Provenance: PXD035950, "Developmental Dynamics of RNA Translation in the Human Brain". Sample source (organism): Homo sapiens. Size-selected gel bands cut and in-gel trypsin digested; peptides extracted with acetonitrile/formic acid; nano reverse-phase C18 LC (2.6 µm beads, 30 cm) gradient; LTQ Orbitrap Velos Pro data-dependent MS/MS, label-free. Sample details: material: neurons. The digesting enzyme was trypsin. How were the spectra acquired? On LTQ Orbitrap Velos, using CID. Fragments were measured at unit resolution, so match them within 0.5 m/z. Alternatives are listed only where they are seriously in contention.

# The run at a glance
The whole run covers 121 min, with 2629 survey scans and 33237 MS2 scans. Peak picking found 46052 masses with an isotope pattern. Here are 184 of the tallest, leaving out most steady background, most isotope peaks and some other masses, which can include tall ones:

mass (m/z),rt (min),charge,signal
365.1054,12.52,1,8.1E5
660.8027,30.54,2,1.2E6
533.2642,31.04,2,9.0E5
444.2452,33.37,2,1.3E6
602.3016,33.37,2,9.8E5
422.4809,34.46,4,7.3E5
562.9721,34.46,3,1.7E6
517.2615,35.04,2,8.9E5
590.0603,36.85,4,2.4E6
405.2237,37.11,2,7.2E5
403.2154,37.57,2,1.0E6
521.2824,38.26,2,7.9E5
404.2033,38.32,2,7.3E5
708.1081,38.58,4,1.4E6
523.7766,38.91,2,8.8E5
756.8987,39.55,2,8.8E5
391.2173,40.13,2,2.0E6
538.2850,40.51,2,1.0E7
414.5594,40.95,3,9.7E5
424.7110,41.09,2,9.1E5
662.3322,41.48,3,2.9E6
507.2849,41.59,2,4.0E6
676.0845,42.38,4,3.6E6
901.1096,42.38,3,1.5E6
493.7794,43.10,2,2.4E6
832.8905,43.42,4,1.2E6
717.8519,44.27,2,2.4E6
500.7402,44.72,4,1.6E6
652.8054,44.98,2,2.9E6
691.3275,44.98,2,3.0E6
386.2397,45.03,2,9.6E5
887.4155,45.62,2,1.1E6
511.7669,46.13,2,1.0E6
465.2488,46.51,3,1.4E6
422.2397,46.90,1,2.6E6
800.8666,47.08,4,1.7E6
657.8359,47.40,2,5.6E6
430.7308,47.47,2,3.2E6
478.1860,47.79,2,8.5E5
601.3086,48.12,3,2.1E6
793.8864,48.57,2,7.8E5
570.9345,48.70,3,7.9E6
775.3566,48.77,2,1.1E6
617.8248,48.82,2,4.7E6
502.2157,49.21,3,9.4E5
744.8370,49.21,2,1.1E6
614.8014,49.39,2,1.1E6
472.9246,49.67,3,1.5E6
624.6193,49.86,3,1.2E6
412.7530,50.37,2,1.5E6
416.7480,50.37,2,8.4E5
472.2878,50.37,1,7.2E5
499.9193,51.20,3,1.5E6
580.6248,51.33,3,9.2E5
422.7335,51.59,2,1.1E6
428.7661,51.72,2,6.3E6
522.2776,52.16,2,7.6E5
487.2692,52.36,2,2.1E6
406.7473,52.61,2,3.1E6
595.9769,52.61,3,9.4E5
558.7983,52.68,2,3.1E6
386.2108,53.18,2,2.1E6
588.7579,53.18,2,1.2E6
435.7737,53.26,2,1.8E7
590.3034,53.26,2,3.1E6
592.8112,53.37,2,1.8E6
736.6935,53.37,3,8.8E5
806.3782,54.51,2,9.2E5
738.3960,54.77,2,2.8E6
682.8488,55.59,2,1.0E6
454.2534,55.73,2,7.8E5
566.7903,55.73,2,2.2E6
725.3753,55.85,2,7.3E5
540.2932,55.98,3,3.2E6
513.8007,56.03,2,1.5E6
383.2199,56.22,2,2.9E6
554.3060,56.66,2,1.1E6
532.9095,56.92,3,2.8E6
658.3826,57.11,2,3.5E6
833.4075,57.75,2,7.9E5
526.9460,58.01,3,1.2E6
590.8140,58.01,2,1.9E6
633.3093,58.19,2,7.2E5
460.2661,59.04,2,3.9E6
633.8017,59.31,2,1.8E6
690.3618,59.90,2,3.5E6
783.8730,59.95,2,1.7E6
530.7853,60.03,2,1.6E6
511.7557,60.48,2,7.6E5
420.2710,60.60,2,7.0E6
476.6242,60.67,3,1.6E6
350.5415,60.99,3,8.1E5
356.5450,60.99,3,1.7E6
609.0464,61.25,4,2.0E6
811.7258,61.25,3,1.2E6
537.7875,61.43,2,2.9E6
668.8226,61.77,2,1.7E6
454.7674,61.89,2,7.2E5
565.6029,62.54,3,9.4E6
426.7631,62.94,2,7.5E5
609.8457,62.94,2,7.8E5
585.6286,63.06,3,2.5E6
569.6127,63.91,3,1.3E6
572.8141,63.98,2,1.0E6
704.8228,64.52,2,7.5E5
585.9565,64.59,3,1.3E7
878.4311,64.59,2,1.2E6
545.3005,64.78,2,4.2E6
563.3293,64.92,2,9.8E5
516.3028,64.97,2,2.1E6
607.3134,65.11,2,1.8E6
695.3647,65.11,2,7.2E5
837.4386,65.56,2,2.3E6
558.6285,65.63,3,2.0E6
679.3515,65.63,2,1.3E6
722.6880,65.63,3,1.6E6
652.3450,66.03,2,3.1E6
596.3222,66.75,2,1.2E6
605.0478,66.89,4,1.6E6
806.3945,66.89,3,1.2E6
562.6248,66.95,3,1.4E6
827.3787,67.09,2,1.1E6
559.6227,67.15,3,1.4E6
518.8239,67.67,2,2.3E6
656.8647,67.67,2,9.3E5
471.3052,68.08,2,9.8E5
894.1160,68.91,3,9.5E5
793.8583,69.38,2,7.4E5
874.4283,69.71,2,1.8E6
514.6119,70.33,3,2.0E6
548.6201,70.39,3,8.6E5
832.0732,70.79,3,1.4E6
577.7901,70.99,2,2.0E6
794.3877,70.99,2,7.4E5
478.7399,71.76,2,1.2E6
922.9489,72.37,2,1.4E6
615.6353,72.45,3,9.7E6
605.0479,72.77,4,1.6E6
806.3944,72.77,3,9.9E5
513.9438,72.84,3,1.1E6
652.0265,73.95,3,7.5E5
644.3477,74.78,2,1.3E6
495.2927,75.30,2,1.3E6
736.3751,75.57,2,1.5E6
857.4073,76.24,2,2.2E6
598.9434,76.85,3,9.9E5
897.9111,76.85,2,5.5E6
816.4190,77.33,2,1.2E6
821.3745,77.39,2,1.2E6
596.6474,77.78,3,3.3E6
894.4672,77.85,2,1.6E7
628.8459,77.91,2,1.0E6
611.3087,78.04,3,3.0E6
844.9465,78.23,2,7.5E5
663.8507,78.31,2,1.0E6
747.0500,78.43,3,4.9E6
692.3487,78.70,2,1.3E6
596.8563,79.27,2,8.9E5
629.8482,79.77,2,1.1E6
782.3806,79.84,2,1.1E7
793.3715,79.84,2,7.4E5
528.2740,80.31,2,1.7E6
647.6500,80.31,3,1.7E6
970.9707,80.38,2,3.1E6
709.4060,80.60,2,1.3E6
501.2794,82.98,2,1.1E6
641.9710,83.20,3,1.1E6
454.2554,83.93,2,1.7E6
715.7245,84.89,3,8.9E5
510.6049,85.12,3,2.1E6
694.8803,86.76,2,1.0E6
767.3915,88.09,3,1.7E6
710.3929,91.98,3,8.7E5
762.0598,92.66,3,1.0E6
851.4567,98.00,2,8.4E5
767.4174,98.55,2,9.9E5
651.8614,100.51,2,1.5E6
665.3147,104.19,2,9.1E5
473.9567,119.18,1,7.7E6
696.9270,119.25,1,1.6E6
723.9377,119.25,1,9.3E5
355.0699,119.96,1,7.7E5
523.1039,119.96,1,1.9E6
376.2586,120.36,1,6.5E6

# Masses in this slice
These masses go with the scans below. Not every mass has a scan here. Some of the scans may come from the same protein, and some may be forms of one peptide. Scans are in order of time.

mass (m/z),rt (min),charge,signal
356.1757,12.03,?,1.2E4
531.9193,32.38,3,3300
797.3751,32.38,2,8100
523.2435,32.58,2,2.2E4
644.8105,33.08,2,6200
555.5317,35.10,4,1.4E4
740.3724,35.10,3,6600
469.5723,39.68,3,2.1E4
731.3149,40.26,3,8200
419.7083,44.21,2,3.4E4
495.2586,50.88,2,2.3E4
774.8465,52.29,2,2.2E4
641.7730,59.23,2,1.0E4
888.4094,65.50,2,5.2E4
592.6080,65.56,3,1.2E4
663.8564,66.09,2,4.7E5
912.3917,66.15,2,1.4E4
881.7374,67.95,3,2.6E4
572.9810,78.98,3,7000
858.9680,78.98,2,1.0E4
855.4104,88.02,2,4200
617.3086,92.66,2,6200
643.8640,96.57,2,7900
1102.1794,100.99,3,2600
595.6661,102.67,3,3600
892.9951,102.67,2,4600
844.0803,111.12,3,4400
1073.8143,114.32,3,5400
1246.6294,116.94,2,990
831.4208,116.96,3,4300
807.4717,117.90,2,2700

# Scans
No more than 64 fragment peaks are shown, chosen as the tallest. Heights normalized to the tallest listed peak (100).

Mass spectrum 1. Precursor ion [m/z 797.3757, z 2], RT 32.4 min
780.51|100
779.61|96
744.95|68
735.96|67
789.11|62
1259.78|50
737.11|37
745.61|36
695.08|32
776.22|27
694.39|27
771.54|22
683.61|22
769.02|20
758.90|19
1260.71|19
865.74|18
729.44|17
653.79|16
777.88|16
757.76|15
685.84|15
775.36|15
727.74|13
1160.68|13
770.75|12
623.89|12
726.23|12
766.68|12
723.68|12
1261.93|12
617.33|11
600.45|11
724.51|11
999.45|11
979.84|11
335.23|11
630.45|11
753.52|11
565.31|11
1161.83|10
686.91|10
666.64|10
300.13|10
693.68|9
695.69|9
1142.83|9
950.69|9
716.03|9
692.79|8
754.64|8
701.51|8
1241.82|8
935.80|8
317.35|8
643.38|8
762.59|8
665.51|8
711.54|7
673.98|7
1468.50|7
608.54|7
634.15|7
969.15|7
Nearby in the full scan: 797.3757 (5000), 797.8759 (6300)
Ion assignments: y(3)-H2O+ at 317.35 | y(3)+ at 335.23 | b(5)+ at 600.45 | y(5)+ at 608.54 | b(10)++ at 630.45 | a(6)+ at 701.51 | b(6)-H2O+ at 711.54 | b(6)+ at 729.44 | b(12)++ at 744.95 | y(7)+ at 865.74 | b(9)+ at 1160.68 | b(9)+ 13C at 1161.83 | b(10)-H2O+ at 1241.82 | b(10)+ at 1259.78 | b(10)+ 13C at 1260.71
Assignment: ETIQQEKEC[Propionamide]VQTS [secure]
From: Thymosin beta-15A (TMSB15A, P0CG34)

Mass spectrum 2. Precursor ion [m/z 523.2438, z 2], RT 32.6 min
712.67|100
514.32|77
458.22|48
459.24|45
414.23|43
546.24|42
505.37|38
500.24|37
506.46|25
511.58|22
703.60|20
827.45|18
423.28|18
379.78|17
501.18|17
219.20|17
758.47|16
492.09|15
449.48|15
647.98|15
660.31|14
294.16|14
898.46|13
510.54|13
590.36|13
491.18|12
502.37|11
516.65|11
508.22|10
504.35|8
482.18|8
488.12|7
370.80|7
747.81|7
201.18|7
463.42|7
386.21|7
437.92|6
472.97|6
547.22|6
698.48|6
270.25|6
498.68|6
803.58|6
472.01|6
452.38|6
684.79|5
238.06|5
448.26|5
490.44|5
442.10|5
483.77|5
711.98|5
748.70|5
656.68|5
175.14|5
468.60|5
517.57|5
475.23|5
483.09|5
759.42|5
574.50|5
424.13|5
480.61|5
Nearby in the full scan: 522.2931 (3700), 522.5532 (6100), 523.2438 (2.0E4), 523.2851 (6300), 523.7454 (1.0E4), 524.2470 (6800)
Ion assignments: b(2)+ at 201.18 | y(2)+ at 219.20 | b(4)+ at 386.21 | b(5)-H2O+ at 482.18 | b(5)+ at 500.24 | parent-H2O++ at 514.32 | y(5)+ at 546.24 | y(5)+ 13C at 547.22 | y(6)+ at 660.31 | b(7)+ at 698.48 | b(8)+ at 827.45 | b(9)+ at 898.46
Assignment: SLGQNPTEAE [secure]
From: Calmodulin-1 (CALM1, P0DP23) (or a close relative)

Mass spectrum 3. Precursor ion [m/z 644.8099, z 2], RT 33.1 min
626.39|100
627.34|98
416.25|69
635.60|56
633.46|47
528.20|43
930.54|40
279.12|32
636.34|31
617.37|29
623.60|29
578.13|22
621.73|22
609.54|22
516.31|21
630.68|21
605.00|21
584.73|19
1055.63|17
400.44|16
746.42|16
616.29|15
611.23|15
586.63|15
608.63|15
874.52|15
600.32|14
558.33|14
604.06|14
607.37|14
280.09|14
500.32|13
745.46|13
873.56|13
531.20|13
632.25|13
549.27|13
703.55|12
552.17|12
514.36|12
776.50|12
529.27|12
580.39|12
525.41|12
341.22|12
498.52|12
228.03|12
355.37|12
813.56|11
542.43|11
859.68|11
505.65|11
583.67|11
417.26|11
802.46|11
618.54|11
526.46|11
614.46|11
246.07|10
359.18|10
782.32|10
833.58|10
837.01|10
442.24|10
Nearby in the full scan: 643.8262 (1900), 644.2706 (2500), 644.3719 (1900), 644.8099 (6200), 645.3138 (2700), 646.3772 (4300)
Ion assignments: b(3)-H2O+ or y(2)-H2O+ at 228.03 | b(3)+ or y(2)+ at 246.07 | b(4)-H2O+ at 341.22 | b(4)+ at 359.18 | y(4)+ at 400.44 | b(5)+ at 416.25 | b(5)+ 13C at 417.26 | b(7)+ at 558.33 | y(6)+ at 616.29 | parent-H2O++ at 635.60 | y(8)+ at 802.46 | y(9)+ at 873.56 | y(10)+ at 930.54
Assignment: SSALGAADSEGPAR [secure]
From: Potassium/sodium hyperpolarization-activated cyclic nucleotide-gated channel 4 (HCN4, Q9Y3Q4)

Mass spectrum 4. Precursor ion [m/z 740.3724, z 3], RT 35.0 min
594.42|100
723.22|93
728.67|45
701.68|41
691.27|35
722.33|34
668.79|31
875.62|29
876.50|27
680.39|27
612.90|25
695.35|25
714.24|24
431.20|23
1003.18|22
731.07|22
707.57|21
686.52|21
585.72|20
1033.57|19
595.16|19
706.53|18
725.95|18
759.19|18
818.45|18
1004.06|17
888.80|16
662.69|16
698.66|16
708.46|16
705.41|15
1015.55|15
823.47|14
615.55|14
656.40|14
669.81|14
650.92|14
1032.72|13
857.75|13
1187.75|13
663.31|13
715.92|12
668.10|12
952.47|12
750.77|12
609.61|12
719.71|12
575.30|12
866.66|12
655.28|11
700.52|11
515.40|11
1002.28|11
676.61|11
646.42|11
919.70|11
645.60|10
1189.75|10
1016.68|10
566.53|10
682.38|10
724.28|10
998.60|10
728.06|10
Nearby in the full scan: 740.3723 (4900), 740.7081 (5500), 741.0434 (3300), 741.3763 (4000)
Ion assignments: b(5)+ at 575.30 | y(10)++ at 594.42 | y(5)+ at 645.60 | y(11)++ at 650.92 | y(17)+++ at 668.79 | y(12)++ at 701.68 | b(13)-H2O++ at 728.67 | y(13)++ at 759.19 | b(7)+ at 818.45 | y(7)+ at 875.62 | y(10)+ at 1187.75
Assignment: TNTEEKN[Deamidated]TLPSKETIQQEK [probable]
From: Thymosin beta-15A (TMSB15A, P0CG34)

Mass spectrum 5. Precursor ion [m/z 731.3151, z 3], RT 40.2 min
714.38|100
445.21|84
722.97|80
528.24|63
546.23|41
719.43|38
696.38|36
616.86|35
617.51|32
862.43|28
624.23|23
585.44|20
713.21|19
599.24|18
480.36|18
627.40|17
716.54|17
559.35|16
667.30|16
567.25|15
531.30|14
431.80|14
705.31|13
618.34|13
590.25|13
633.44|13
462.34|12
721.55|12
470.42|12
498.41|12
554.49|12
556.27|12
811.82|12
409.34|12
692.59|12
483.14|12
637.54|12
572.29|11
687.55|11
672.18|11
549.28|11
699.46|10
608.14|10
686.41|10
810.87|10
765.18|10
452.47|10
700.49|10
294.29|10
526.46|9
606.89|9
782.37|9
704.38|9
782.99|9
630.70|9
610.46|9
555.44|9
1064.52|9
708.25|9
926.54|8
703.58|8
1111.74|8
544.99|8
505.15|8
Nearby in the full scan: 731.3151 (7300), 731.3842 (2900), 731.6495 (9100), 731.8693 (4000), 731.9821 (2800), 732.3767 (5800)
Ion assignments: y(2)+ at 294.29 | y(3)+ at 409.34 | b(4)-H2O+ at 483.14 | b(5)+ at 572.29 | b(7)-H2O+ at 708.25 | b(14)++ at 714.38 | y(6)+ at 765.18 | y(14)++ at 782.37 | y(15)++ at 810.87 | y(7)+ at 862.43 | b(9)+ at 926.54 | y(9)+ at 1064.52
Assignment: EENQAGPEATTSDPQDLDM[Oxidation]K [probable]
From: Paralemmin-1 (PALM, O75781)

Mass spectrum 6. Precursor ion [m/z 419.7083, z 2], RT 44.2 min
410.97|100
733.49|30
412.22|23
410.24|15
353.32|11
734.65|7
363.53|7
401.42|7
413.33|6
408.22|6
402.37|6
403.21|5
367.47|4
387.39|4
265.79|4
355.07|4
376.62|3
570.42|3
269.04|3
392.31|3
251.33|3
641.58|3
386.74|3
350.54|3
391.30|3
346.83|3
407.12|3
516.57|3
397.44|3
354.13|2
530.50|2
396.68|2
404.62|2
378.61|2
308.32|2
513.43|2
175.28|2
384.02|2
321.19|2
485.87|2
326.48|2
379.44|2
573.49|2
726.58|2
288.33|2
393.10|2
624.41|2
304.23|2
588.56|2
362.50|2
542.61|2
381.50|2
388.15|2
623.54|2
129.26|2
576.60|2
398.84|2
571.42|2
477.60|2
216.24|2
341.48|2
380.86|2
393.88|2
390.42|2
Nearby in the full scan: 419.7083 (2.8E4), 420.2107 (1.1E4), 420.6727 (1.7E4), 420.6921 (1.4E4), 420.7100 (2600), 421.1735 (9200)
Ion assignments: y(3)-H2O+ at 308.32 | parent-H2O++ at 410.97 | b(4)+ at 513.43 | b(6)+ at 733.49 | b(6)+ 13C at 734.65
Assignment: IHVYGYS [probable]
From: 14 kDa phosphohistidine phosphatase (PHPT1, Q9NRX4)

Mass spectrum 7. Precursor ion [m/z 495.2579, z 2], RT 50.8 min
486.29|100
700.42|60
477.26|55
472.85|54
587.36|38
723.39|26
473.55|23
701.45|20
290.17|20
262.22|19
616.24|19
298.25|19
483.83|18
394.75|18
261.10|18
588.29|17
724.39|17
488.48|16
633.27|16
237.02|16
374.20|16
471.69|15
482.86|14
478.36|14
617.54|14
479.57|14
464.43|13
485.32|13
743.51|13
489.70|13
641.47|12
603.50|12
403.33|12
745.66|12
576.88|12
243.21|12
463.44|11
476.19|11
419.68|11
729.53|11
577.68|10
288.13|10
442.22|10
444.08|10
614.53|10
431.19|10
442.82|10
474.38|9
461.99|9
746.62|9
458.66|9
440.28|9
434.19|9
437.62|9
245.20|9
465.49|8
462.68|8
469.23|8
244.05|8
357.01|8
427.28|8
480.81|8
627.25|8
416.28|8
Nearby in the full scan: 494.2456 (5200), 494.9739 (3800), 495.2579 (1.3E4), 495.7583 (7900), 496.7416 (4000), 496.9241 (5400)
Ion assignments: y(2)+ at 261.10 | b(2)+ at 290.17 | y(3)+ at 374.20 | parent-H2O++ at 486.29 | y(5)+ at 587.36 | y(5)+ 13C at 588.29 | b(5)+ at 616.24 | y(6)+ at 700.42 | y(6)+ 13C at 701.45
Assignment: DC[Propionamide]LNVLNK [secure]
From: Prefoldin subunit 5 (PFDN5, Q99471)

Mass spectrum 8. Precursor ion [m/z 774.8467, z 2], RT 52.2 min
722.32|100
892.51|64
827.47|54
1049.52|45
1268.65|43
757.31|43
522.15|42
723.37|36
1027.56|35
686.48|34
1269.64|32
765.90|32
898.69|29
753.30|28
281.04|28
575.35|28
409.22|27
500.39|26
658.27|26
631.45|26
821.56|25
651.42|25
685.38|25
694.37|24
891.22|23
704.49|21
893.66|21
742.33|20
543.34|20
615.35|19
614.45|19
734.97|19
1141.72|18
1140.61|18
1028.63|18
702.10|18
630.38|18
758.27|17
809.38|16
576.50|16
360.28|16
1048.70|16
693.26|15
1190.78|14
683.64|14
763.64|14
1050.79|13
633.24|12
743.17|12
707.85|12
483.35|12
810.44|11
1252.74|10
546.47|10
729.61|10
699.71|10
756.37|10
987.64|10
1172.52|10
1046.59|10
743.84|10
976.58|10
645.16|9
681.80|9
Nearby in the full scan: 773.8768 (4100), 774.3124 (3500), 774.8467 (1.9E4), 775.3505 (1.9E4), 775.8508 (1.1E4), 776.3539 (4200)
Compared with scan 2, the neutral mass is about 503.21 Da heavier. The peaks in common include that scan's b(5)+, b(8)+ and b(9)+. Shifted by that mass: scan 2's y(2)+ to 722.32 (y(6)+ here), y(5)+ to 1049.52 (y(9)+ here).
Ion assignments: y(2)+ at 281.04 | y(3)+ at 409.22 | b(5)-NH3+ at 483.35 | b(5)+ at 500.39 | y(4)+ at 522.15 | y(5)-H2O+ at 633.24 | y(5)+ at 651.42 | y(6)+ at 722.32 | y(6)+ 13C at 723.37 | parent-H2O++ at 765.90 | b(8)-H2O+ at 809.38 | b(8)+ at 827.47 | b(9)+ at 898.69 | b(10)+ at 1027.56 | b(10)+ 13C at 1028.63 | y(9)+ at 1049.52 | b(11)+ at 1140.61 | b(12)+ at 1268.65 | b(12)+ 13C at 1269.64
Assignment: SLGQNPTEAELQDM[Oxidation] [probable]
From: Calmodulin-1 (CALM1, P0DP23)

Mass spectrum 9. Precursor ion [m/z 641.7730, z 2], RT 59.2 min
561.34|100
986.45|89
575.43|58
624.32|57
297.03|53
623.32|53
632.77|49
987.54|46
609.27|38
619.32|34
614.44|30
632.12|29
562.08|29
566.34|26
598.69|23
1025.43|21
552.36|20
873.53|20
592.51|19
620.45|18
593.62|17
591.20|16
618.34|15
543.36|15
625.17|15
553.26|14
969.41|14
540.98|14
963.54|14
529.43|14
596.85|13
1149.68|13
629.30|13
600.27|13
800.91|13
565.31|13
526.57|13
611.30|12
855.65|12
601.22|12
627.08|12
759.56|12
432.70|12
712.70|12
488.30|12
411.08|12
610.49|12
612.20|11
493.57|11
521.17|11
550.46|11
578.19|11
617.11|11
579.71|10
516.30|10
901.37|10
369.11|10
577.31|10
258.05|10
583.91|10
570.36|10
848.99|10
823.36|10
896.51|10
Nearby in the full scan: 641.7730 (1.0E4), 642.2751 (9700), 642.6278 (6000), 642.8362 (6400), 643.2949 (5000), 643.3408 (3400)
Ion assignments: b(2)+ at 258.05 | y(2)+ at 297.03 | b(3)-H2O+ at 369.11 | b(9)++ at 575.43 | parent-H2O++ at 632.77 | b(7)+ at 873.53 | y(7)+ at 896.51 | b(8)+ at 986.45 | b(8)+ 13C at 987.54 | y(8)+ at 1025.43 | b(9)+ at 1149.68
Assignment: WAEYHADIYD [secure]
From: 14 kDa phosphohistidine phosphatase (PHPT1, Q9NRX4)

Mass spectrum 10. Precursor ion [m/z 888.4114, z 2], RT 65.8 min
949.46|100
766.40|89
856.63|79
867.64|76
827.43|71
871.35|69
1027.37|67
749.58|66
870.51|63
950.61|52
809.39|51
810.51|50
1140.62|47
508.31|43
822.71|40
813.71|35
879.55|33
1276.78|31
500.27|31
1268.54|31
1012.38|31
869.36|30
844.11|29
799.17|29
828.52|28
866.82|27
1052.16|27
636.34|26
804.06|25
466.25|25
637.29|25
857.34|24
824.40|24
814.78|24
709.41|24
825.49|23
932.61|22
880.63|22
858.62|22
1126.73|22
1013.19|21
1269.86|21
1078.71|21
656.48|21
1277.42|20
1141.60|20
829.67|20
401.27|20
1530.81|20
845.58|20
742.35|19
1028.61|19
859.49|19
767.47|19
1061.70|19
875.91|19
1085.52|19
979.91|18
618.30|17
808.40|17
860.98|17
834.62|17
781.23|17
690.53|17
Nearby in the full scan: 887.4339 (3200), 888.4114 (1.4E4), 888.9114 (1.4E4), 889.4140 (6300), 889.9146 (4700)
Compared with scan 8, this peptide measures about 227.13 Da heavier. The peaks in common include that scan's b(5)+, b(8)+, b(10)+, b(11)+ and b(12)+. Moved by the same mass: scan 8's y(2)+ to 508.31 (y(4)+ here), y(3)+ to 636.34 (y(5)+ here), y(4)+ to 749.58 (y(6)+ here), y(6)+ to 949.46 (y(8)+ here), y(9)+ to 1276.78 (y(11)+ here).
Ion assignments: b(5)+ at 500.27 | y(4)+ at 508.31 | y(5)-H2O+ at 618.30 | y(5)+ at 636.34 | y(6)+ at 749.58 | b(8)-H2O+ at 809.39 | b(8)+ at 827.43 | b(8)+ 13C at 828.52 | parent-H2O++ at 879.55 | y(8)+ at 949.46 | y(8)+ 13C at 950.61 | b(10)+ at 1027.37 | y(9)+ at 1078.71 | b(11)+ at 1140.62 | b(11)+ 13C at 1141.60 | b(12)+ at 1268.54 | y(11)+ at 1276.78 | b(14)+ at 1530.81
Assignment: SLGQNPTEAELQDM[Oxidation]IN [probable]
From: Calmodulin-1 (CALM1, P0DP23)

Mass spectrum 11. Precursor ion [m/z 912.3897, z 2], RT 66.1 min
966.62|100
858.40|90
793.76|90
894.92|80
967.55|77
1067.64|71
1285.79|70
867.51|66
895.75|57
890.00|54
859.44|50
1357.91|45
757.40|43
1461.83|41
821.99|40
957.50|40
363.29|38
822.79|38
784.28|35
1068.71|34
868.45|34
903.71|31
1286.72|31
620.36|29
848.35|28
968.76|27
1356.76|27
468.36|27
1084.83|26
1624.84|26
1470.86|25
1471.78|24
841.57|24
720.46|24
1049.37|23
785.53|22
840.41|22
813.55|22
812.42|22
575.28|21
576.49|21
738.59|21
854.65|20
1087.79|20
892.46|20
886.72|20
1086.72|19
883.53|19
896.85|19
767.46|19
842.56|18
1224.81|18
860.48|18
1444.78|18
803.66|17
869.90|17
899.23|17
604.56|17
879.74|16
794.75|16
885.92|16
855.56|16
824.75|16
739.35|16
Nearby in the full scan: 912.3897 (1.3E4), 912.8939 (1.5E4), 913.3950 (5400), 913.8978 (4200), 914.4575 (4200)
Ion assignments: b(3)+ at 363.29 | y(4)+ at 468.36 | b(5)+ at 575.28 | b(6)-H2O+ at 720.46 | b(6)+ at 738.59 | y(6)+ at 757.40 | b(14)++ at 821.99 | y(7)-H2O+ at 840.41 | y(7)+ at 858.40 | y(7)+ 13C at 859.44 | b(7)+ at 867.51 | b(7)+ 13C at 868.45 | parent-H2O++ at 903.71 | y(8)+ at 957.50 | b(8)+ at 966.62 | b(8)+ 13C at 967.55 | b(9)+ at 1067.64 | b(9)+ 13C at 1068.71 | b(10)+ at 1285.79 | b(10)+ 13C at 1286.72 | b(11)+ at 1356.76 | y(12)+ at 1461.83 | b(12)+ at 1470.86 | b(12)+ 13C at 1471.78 | y(13)+ or b(14)-H2O+ at 1624.84
Assignment: AKYPDYEVTW[Dioxidation]ANDGY [probable]
From: 14 kDa phosphohistidine phosphatase (PHPT1, Q9NRX4)

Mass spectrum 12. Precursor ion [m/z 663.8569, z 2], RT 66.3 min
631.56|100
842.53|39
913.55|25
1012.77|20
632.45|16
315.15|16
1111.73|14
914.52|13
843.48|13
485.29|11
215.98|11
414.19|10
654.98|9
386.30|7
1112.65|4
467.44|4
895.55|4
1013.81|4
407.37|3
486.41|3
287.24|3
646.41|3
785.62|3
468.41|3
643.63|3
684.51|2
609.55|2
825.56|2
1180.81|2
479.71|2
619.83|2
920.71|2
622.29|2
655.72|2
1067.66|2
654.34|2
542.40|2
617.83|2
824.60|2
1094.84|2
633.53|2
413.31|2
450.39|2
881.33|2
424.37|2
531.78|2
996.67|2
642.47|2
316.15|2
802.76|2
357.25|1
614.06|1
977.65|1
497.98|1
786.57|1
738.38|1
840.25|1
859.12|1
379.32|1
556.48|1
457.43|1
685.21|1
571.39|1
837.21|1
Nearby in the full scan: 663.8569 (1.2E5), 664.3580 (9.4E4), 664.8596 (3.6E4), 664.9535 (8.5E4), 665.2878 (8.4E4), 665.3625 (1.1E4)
Ion assignments: b(2)+ at 215.98 | a(3)+ at 287.24 | b(3)+ at 315.15 | a(4)+ at 386.30 | y(3)+ at 407.37 | b(4)+ at 414.19 | b(5)-H2O+ at 467.44 | b(5)+ at 485.29 | b(5)+ 13C at 486.41 | b(7)+ at 643.63 | parent-H2O++ at 654.98 | y(5)+ at 684.51 | y(6)+ at 785.62 | y(6)+ 13C at 786.57 | y(7)-NH3+ at 825.56 | y(7)+ at 842.53 | y(7)+ 13C at 843.48 | y(8)-H2O+ at 895.55 | y(8)+ at 913.55 | y(8)+ 13C at 914.52 | b(9)+ at 920.71 | y(9)+ at 1012.77 | y(9)+ 13C at 1013.81 | b(10)+ at 1067.66 | y(10)+ at 1111.73 | y(10)+ 13C at 1112.65 | b(11)+ at 1180.81
Assignment: SQVVAGTNYFIK [secure]
From: Cystatin-B (CSTB, P04080)

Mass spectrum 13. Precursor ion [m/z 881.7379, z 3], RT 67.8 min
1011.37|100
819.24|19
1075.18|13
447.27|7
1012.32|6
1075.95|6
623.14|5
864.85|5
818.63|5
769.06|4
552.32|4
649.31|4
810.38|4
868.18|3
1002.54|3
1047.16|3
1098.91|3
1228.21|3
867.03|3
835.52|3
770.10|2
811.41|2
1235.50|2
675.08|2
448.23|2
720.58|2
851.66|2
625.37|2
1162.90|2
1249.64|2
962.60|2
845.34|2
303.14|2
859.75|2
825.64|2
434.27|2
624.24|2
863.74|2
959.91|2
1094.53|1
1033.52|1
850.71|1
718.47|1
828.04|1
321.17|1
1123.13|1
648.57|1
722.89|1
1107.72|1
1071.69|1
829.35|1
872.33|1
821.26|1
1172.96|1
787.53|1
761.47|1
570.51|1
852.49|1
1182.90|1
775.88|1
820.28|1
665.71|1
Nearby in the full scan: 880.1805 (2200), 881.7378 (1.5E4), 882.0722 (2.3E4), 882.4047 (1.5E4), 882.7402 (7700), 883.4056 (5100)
Ion assignments: b(4)+ at 552.32 | b(5)+ at 623.14 | b(5)+ 13C at 624.24 | y(14)++ at 769.06 | y(19)++ at 1011.37 | y(21)++ at 1075.18
Assignment: [Acetyl]-MM[Oxidation]C[Propionamide]GAPSATQPATAETQHIADQVR [outside chance] or [Acetyl]-M[Oxidation]MC[Propionamide]GAPSATQPATAETQHIADQVR [outside chance]
The doubt is over which residue is modified.
From: Cystatin-B (CSTB, P04080), if the peptide is right

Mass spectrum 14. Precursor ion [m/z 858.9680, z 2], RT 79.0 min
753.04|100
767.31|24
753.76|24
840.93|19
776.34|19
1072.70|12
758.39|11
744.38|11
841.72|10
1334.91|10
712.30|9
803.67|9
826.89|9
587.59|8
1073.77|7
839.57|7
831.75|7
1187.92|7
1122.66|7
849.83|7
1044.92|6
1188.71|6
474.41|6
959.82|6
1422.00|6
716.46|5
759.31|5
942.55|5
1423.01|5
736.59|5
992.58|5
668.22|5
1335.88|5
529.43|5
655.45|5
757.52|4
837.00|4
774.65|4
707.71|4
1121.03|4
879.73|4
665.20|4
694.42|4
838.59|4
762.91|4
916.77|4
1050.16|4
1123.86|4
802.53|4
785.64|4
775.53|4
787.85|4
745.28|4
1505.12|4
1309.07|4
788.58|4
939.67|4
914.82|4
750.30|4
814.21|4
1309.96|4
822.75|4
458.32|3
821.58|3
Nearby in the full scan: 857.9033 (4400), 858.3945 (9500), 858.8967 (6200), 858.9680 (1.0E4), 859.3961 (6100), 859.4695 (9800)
Ion assignments: y(4)+ at 474.41 | y(5)+ at 587.59 | y(6)+ at 716.46 | y(13)-H2O++ at 744.38 | y(13)++ at 753.04 | y(7)-H2O+ at 785.64 | y(7)+ at 803.67 | b(8)+ at 914.82 | y(8)+ at 916.77 | y(13)+ at 1505.12
Assignment: IVPVTYQLSELNQGR [secure]
From: Arylsulfatase F (ARSF, P54793)

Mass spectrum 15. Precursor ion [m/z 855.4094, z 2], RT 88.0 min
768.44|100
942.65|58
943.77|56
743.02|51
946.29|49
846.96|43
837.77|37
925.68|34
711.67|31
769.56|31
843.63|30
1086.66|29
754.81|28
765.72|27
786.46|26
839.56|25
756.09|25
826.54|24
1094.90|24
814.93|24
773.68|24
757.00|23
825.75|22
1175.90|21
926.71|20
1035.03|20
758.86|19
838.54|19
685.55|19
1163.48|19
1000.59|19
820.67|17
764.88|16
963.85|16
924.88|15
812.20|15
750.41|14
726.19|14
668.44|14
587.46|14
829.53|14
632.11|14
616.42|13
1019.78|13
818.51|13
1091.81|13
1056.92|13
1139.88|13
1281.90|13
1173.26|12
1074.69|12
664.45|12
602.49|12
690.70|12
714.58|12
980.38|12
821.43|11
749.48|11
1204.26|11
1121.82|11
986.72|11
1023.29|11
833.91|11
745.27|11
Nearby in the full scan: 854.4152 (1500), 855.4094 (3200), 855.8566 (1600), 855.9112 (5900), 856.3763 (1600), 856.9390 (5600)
Ion assignments: b(7)+ at 616.42 | y(7)+ at 768.44 | y(7)+ 13C at 769.56 | b(9)-NH3+ at 826.54 | b(9)+ at 843.63 | b(10)-NH3+ at 925.68 | b(10)-NH3+ 13C at 926.71 | b(10)+ at 942.65
Assignment: GPSGLGFNIVGGTDQQY [outside chance]
From: Synaptojanin-2-binding protein (SYNJ2BP, P57105), if the peptide is right

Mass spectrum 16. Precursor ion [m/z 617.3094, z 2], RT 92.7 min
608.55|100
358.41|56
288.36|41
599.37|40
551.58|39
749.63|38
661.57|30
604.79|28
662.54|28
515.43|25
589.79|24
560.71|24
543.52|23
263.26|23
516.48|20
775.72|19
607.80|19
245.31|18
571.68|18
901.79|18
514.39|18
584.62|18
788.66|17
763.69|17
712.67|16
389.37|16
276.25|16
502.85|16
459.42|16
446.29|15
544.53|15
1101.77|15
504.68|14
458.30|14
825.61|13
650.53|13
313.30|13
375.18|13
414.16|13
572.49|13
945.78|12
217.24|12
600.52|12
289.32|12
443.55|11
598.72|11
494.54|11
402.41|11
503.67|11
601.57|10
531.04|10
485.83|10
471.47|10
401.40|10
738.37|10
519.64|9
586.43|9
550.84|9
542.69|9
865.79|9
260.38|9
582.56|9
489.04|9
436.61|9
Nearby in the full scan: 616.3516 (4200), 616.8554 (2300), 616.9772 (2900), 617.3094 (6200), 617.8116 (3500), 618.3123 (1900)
Ion assignments: no assignments
Assignment: unknown

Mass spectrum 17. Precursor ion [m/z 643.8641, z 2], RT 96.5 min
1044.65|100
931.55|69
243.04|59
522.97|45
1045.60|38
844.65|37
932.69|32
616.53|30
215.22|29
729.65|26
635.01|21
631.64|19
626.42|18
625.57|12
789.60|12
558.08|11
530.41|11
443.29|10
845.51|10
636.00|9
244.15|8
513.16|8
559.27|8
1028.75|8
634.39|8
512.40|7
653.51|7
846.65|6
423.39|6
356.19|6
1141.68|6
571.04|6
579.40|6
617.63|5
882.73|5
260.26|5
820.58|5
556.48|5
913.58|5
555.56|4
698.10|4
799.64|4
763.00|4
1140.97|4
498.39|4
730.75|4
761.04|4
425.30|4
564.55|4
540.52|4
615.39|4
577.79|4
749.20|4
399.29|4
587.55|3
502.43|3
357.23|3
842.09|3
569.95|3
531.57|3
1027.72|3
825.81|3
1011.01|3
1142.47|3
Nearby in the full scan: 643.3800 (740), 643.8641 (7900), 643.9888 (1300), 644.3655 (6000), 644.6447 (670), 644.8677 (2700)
Ion assignments: a(2)+ at 215.22 | b(2)+ at 243.04 | y(2)+ at 260.26 | b(4)-H2O+ at 425.30 | b(4)+ at 443.29 | y(4)+ at 502.43 | y(9)++ at 522.97 | a(5)+ at 530.41 | b(5)+ at 558.08 | y(10)++ at 587.55 | y(5)+ at 616.53 | y(5)+ 13C at 617.63 | parent-H2O++ at 635.01 | b(6)-H2O+ at 653.51 | y(6)+ at 729.65 | y(6)+ 13C at 730.75 | y(7)+ at 844.65 | y(7)+ 13C at 845.51 | y(8)-H2O+ at 913.58 | y(8)+ at 931.55 | y(8)+ 13C at 932.69 | y(9)+ at 1044.65 | y(9)+ 13C at 1045.60
Assignment: LEISDLNELLK [secure]
From: Large ribosomal subunit protein bL12m (MRPL12, P52815)

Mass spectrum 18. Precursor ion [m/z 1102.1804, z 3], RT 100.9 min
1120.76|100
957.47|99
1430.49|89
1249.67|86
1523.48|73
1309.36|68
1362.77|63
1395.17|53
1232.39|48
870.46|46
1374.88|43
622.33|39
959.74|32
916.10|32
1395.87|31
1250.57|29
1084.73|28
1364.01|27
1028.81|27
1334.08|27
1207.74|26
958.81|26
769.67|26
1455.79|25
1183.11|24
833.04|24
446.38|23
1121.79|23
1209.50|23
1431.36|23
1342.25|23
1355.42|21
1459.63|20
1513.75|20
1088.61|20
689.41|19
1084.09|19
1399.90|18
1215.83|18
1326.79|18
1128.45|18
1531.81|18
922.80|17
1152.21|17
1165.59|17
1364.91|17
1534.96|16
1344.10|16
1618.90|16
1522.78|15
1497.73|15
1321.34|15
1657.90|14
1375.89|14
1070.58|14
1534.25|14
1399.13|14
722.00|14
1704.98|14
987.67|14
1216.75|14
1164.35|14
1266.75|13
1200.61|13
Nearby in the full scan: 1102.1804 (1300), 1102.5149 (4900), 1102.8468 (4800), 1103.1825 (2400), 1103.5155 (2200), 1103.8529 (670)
Ion assignments: b(4)+ at 446.38 | y(4)+ at 622.33 | b(7)+ at 689.41 | y(5)+ at 769.67 | y(6)+ at 870.46 | y(7)+ at 957.47 | b(20)++ at 1028.81 | b(21)-H2O++ at 1084.09 | y(8)+ at 1120.76 | y(8)+ 13C at 1121.79 | b(22)-H2O++ at 1165.59 | y(20)++ at 1215.83 | y(9)+ at 1249.67 | y(9)+ 13C at 1250.57 | b(25)++ at 1342.25 | y(23)++ at 1344.10 | y(10)+ at 1362.77 | b(13)+ at 1374.88 | b(13)+ 13C at 1375.89 | b(26)++ at 1399.13 | y(25)++ at 1430.49 | y(27)++ at 1522.78 | b(16)+ at 1657.90 | y(14)+ at 1704.98
Assignment: M[Oxidation]IGQATAADQEKNPEGDGLLEYSTFNFWR [secure]
From: Protein AF1q (MLLT11, Q13015)

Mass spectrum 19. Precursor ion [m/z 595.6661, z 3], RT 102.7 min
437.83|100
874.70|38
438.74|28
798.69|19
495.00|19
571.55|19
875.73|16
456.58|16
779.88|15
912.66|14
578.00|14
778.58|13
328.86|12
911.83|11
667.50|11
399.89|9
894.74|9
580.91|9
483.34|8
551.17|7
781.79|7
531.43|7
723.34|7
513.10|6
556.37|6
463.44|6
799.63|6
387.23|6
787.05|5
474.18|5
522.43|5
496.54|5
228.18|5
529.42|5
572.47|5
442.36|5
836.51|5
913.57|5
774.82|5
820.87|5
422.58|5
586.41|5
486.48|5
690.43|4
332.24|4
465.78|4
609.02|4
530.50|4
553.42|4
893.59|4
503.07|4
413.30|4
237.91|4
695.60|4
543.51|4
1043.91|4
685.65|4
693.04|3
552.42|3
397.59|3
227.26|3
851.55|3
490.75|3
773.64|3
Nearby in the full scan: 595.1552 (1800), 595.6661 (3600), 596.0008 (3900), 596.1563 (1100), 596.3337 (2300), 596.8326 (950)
Ion assignments: b(2)+ at 228.18 | b(7)++ at 399.89 | y(7)++ at 437.83 | b(4)+ at 442.36 | b(8)++ at 456.58 | b(5)+ at 571.55 | b(5)+ 13C at 572.47 | b(6)-NH3+ at 667.50 | y(13)++ at 779.88 | b(7)+ at 798.69 | b(7)+ 13C at 799.63 | y(7)+ at 874.70 | y(7)+ 13C at 875.73 | b(8)+ at 911.83
Assignment: INITELNLPQLEM[Oxidation]LK [probable]
From: Prefoldin subunit 5 (PFDN5, Q99471)

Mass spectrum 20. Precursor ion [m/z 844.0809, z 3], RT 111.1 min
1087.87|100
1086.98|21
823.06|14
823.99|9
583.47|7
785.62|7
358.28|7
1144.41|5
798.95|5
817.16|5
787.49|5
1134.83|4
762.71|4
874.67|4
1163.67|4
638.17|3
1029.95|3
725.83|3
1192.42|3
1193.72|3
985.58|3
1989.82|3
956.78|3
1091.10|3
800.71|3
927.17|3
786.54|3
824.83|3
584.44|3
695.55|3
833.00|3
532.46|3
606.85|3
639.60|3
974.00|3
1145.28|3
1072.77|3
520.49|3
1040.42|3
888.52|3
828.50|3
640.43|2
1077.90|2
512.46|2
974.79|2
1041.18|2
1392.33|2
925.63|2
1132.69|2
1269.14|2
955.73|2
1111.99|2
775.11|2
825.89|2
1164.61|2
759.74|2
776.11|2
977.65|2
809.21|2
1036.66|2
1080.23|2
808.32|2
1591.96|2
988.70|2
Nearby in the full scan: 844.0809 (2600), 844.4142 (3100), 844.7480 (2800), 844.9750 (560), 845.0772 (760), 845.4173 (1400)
Ion assignments: b(3)+ at 358.28 | y(5)+ at 583.47 | y(13)++ at 695.55 | y(7)+ at 785.62 | y(7)+ 13C at 786.54 | b(15)++ at 817.16 | b(8)+ at 925.63 | y(9)+ at 955.73 | y(18)++ at 974.00 | y(20)++ at 1086.98 | y(21)-H2O++ at 1134.83 | y(22)++ at 1192.42
Assignment: M[Oxidation]PIPELDLSELEGLGLSDTATYK with a sodium ion in place of a proton (+21.982 Da) (unlocalised) [uncertain]
From: Protein AF1q (MLLT11, Q13015), if the peptide is right

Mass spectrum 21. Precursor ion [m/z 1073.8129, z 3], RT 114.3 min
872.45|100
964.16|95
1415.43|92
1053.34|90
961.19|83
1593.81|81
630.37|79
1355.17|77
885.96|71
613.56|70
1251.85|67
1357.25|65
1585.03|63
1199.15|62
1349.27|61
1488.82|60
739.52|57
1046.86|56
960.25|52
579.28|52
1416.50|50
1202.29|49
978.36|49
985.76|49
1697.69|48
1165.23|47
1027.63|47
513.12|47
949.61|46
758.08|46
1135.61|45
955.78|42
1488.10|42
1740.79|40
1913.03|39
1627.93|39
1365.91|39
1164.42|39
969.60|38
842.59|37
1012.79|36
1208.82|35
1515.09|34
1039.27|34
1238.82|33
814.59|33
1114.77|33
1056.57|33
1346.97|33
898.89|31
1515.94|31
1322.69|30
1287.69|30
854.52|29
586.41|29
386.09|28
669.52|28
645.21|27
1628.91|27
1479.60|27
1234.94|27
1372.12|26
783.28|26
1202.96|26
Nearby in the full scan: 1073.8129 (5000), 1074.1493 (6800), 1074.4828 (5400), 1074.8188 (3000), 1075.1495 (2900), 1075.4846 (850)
Ion assignments: b(4)+ at 386.09 | b(15)++ at 814.59 | y(9)+ at 949.61 | b(18)++ at 985.76 | b(10)+ at 1027.63 | y(11)+ at 1135.61 | b(22)++ at 1164.42 | b(26)++ at 1357.25 | b(28)-H2O++ or b(28)-NH3++ at 1479.60 | b(28)++ at 1488.10 | b(15)+ at 1627.93 | b(15)+ 13C at 1628.91
Assignment: SLGQNPTEAELQDMINEVDADGNGTIDFPE [probable]
From: Calmodulin-1 (CALM1, P0DP23)

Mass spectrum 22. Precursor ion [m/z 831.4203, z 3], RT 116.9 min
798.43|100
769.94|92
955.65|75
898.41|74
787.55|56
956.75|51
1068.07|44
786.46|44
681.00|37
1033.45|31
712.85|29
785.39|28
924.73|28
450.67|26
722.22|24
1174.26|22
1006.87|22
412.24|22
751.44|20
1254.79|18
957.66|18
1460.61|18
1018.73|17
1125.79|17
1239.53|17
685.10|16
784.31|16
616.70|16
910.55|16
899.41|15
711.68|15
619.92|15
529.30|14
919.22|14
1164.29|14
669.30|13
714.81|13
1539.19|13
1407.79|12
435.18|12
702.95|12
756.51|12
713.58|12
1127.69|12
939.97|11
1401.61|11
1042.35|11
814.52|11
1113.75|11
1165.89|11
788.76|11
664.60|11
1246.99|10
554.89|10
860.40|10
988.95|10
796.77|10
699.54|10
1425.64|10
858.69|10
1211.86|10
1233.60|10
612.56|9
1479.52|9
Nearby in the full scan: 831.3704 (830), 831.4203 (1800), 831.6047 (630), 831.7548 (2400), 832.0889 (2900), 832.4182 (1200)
Ion assignments: b(11)++ at 619.92 | b(13)++ at 712.85 | y(7)+ at 785.39 | y(8)+ or b(17)++ at 898.41 | y(9)+ or b(18)++ at 955.65 | y(11)+ or b(10)+ at 1125.79 | y(12)+ at 1254.79
Assignment: MPIPELDLSELEGLGLSDTATYK [probable]
From: Protein AF1q (MLLT11, Q13015)

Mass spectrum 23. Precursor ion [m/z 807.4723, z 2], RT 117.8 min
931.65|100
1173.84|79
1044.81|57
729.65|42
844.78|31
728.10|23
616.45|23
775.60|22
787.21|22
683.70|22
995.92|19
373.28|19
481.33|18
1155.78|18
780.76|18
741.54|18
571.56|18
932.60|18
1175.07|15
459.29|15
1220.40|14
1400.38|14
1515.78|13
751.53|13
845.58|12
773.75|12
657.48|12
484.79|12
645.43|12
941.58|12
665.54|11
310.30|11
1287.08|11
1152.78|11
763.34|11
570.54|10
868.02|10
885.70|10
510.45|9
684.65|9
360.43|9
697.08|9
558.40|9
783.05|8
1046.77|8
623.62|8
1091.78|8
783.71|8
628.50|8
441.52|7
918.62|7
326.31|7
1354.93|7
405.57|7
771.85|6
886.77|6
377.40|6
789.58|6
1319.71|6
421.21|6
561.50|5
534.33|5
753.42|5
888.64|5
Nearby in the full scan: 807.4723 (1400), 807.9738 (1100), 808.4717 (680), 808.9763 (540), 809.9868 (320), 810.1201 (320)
Relative to scan 17, the neutral mass is about 327.22 Da heavier. The peaks in common include scan 17's y(5)+, y(6)+, y(7)+, y(8)+ and y(9)+. Shifted by that mass: that scan's b(2)+ to 570.54 (b(5)+ here), b(5)+ to 885.70 (b(8)+ here).
Ion assignments: b(3)-H2O+ at 310.30 | y(3)+ at 373.28 | b(4)+ at 441.52 | b(5)+ at 570.54 | y(5)+ at 616.45 | b(6)-H2O+ at 665.54 | b(6)+ at 683.70 | b(6)+ 13C at 684.65 | y(6)+ at 729.65 | y(7)+ at 844.78 | y(7)+ 13C at 845.58 | b(8)+ at 885.70 | b(8)+ 13C at 886.77 | y(8)+ at 931.65 | y(8)+ 13C at 932.60 | y(9)+ at 1044.81 | y(10)-H2O+ at 1155.78 | y(10)+ at 1173.84 | y(11)+ at 1287.08 | b(12)+ at 1354.93
Assignment: LTLLEISDLNELLK [secure]
From: Large ribosomal subunit protein bL12m (MRPL12, P52815)

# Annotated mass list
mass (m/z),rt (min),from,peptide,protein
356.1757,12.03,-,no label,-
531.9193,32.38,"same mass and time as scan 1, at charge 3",ETIQQEKEC[Propionamide]VQTS,TMSB15A
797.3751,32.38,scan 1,ETIQQEKEC[Propionamide]VQTS,TMSB15A
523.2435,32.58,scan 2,SLGQNPTEAE,CALM1 (or a close relative)
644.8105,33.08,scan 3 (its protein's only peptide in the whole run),SSALGAADSEGPAR,HCN4 (rests on one peptide)
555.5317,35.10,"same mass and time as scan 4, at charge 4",TNTEEKN[Deamidated]TLPSKETIQQEK,TMSB15A
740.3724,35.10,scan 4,TNTEEKN[Deamidated]TLPSKETIQQEK,TMSB15A
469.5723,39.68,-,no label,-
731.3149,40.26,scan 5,EENQAGPEATTSDPQDLDM[Oxidation]K,PALM
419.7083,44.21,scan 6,IHVYGYS,PHPT1
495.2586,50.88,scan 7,DC[Propionamide]LNVLNK,PFDN5
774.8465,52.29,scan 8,SLGQNPTEAELQDM[Oxidation],CALM1
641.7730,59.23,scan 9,WAEYHADIYD,PHPT1
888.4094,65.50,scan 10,SLGQNPTEAELQDM[Oxidation]IN,CALM1
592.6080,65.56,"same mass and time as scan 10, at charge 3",SLGQNPTEAELQDM[Oxidation]IN,CALM1
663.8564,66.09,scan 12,SQVVAGTNYFIK,CSTB
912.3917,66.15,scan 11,AKYPDYEVTW[Dioxidation]ANDGY,PHPT1
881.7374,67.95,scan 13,[Acetyl]-MM[Oxidation]C[Propionamide]GAPSATQPATAETQHIADQVR (only a guess),"CSTB, if the peptide is right"
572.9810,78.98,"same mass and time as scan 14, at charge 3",IVPVTYQLSELNQGR,ARSF
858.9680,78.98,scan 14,IVPVTYQLSELNQGR,ARSF
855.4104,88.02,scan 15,GPSGLGFNIVGGTDQQY (only a guess),"SYNJ2BP, if the peptide is right"
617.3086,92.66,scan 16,no label,-
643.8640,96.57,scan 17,LEISDLNELLK,MRPL12
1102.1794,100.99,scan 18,M[Oxidation]IGQATAADQEKNPEGDGLLEYSTFNFWR,MLLT11
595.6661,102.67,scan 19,INITELNLPQLEM[Oxidation]LK,PFDN5
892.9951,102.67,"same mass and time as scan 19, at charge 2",INITELNLPQLEM[Oxidation]LK,PFDN5
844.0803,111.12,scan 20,M[Oxidation]PIPELDLSELEGLGLSDTATYK with a sodium ion in place of a proton (+21.982 Da) (unlocalised) (only a guess),"MLLT11, if the peptide is right"
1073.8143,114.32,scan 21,SLGQNPTEAELQDMINEVDADGNGTIDFPE,CALM1
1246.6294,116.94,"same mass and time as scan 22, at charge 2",MPIPELDLSELEGLGLSDTATYK,MLLT11
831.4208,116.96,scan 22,MPIPELDLSELEGLGLSDTATYK,MLLT11
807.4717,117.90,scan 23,LTLLEISDLNELLK,MRPL12

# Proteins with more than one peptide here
- Scans 1 and 4: 2 peptides of Thymosin beta-15A (TMSB15A, P0CG34). These scans cover residues 21-45 of its 45 residues.
- Scans 2, 8, 10 and 21: 4 peptides of Calmodulin-1 (CALM1, P0DP23). These scans cover residues 39-68 of its 149 residues. 1 of the peptides could also come from a close relative.
- Scans 6, 9 and 11: 3 peptides of 14 kDa phosphohistidine phosphatase (PHPT1, Q9NRX4). These scans cover residues 49-58, 88-94 and 111-125 of its 125 residues.
- Scans 7 and 19: 2 peptides of Prefoldin subunit 5 (PFDN5, Q99471). These scans cover residues 5-19 and 48-55 of its 154 residues.
- Scans 17 and 23: 2 peptides of Large ribosomal subunit protein bL12m (MRPL12, P52815). These scans cover residues 74-87 of its 198 residues.
- Scans 18 and 22: 2 peptides of Protein AF1q (MLLT11, Q13015). These scans cover residues 17-39 and 48-76 of its 90 residues. Scan 20 may belong here too.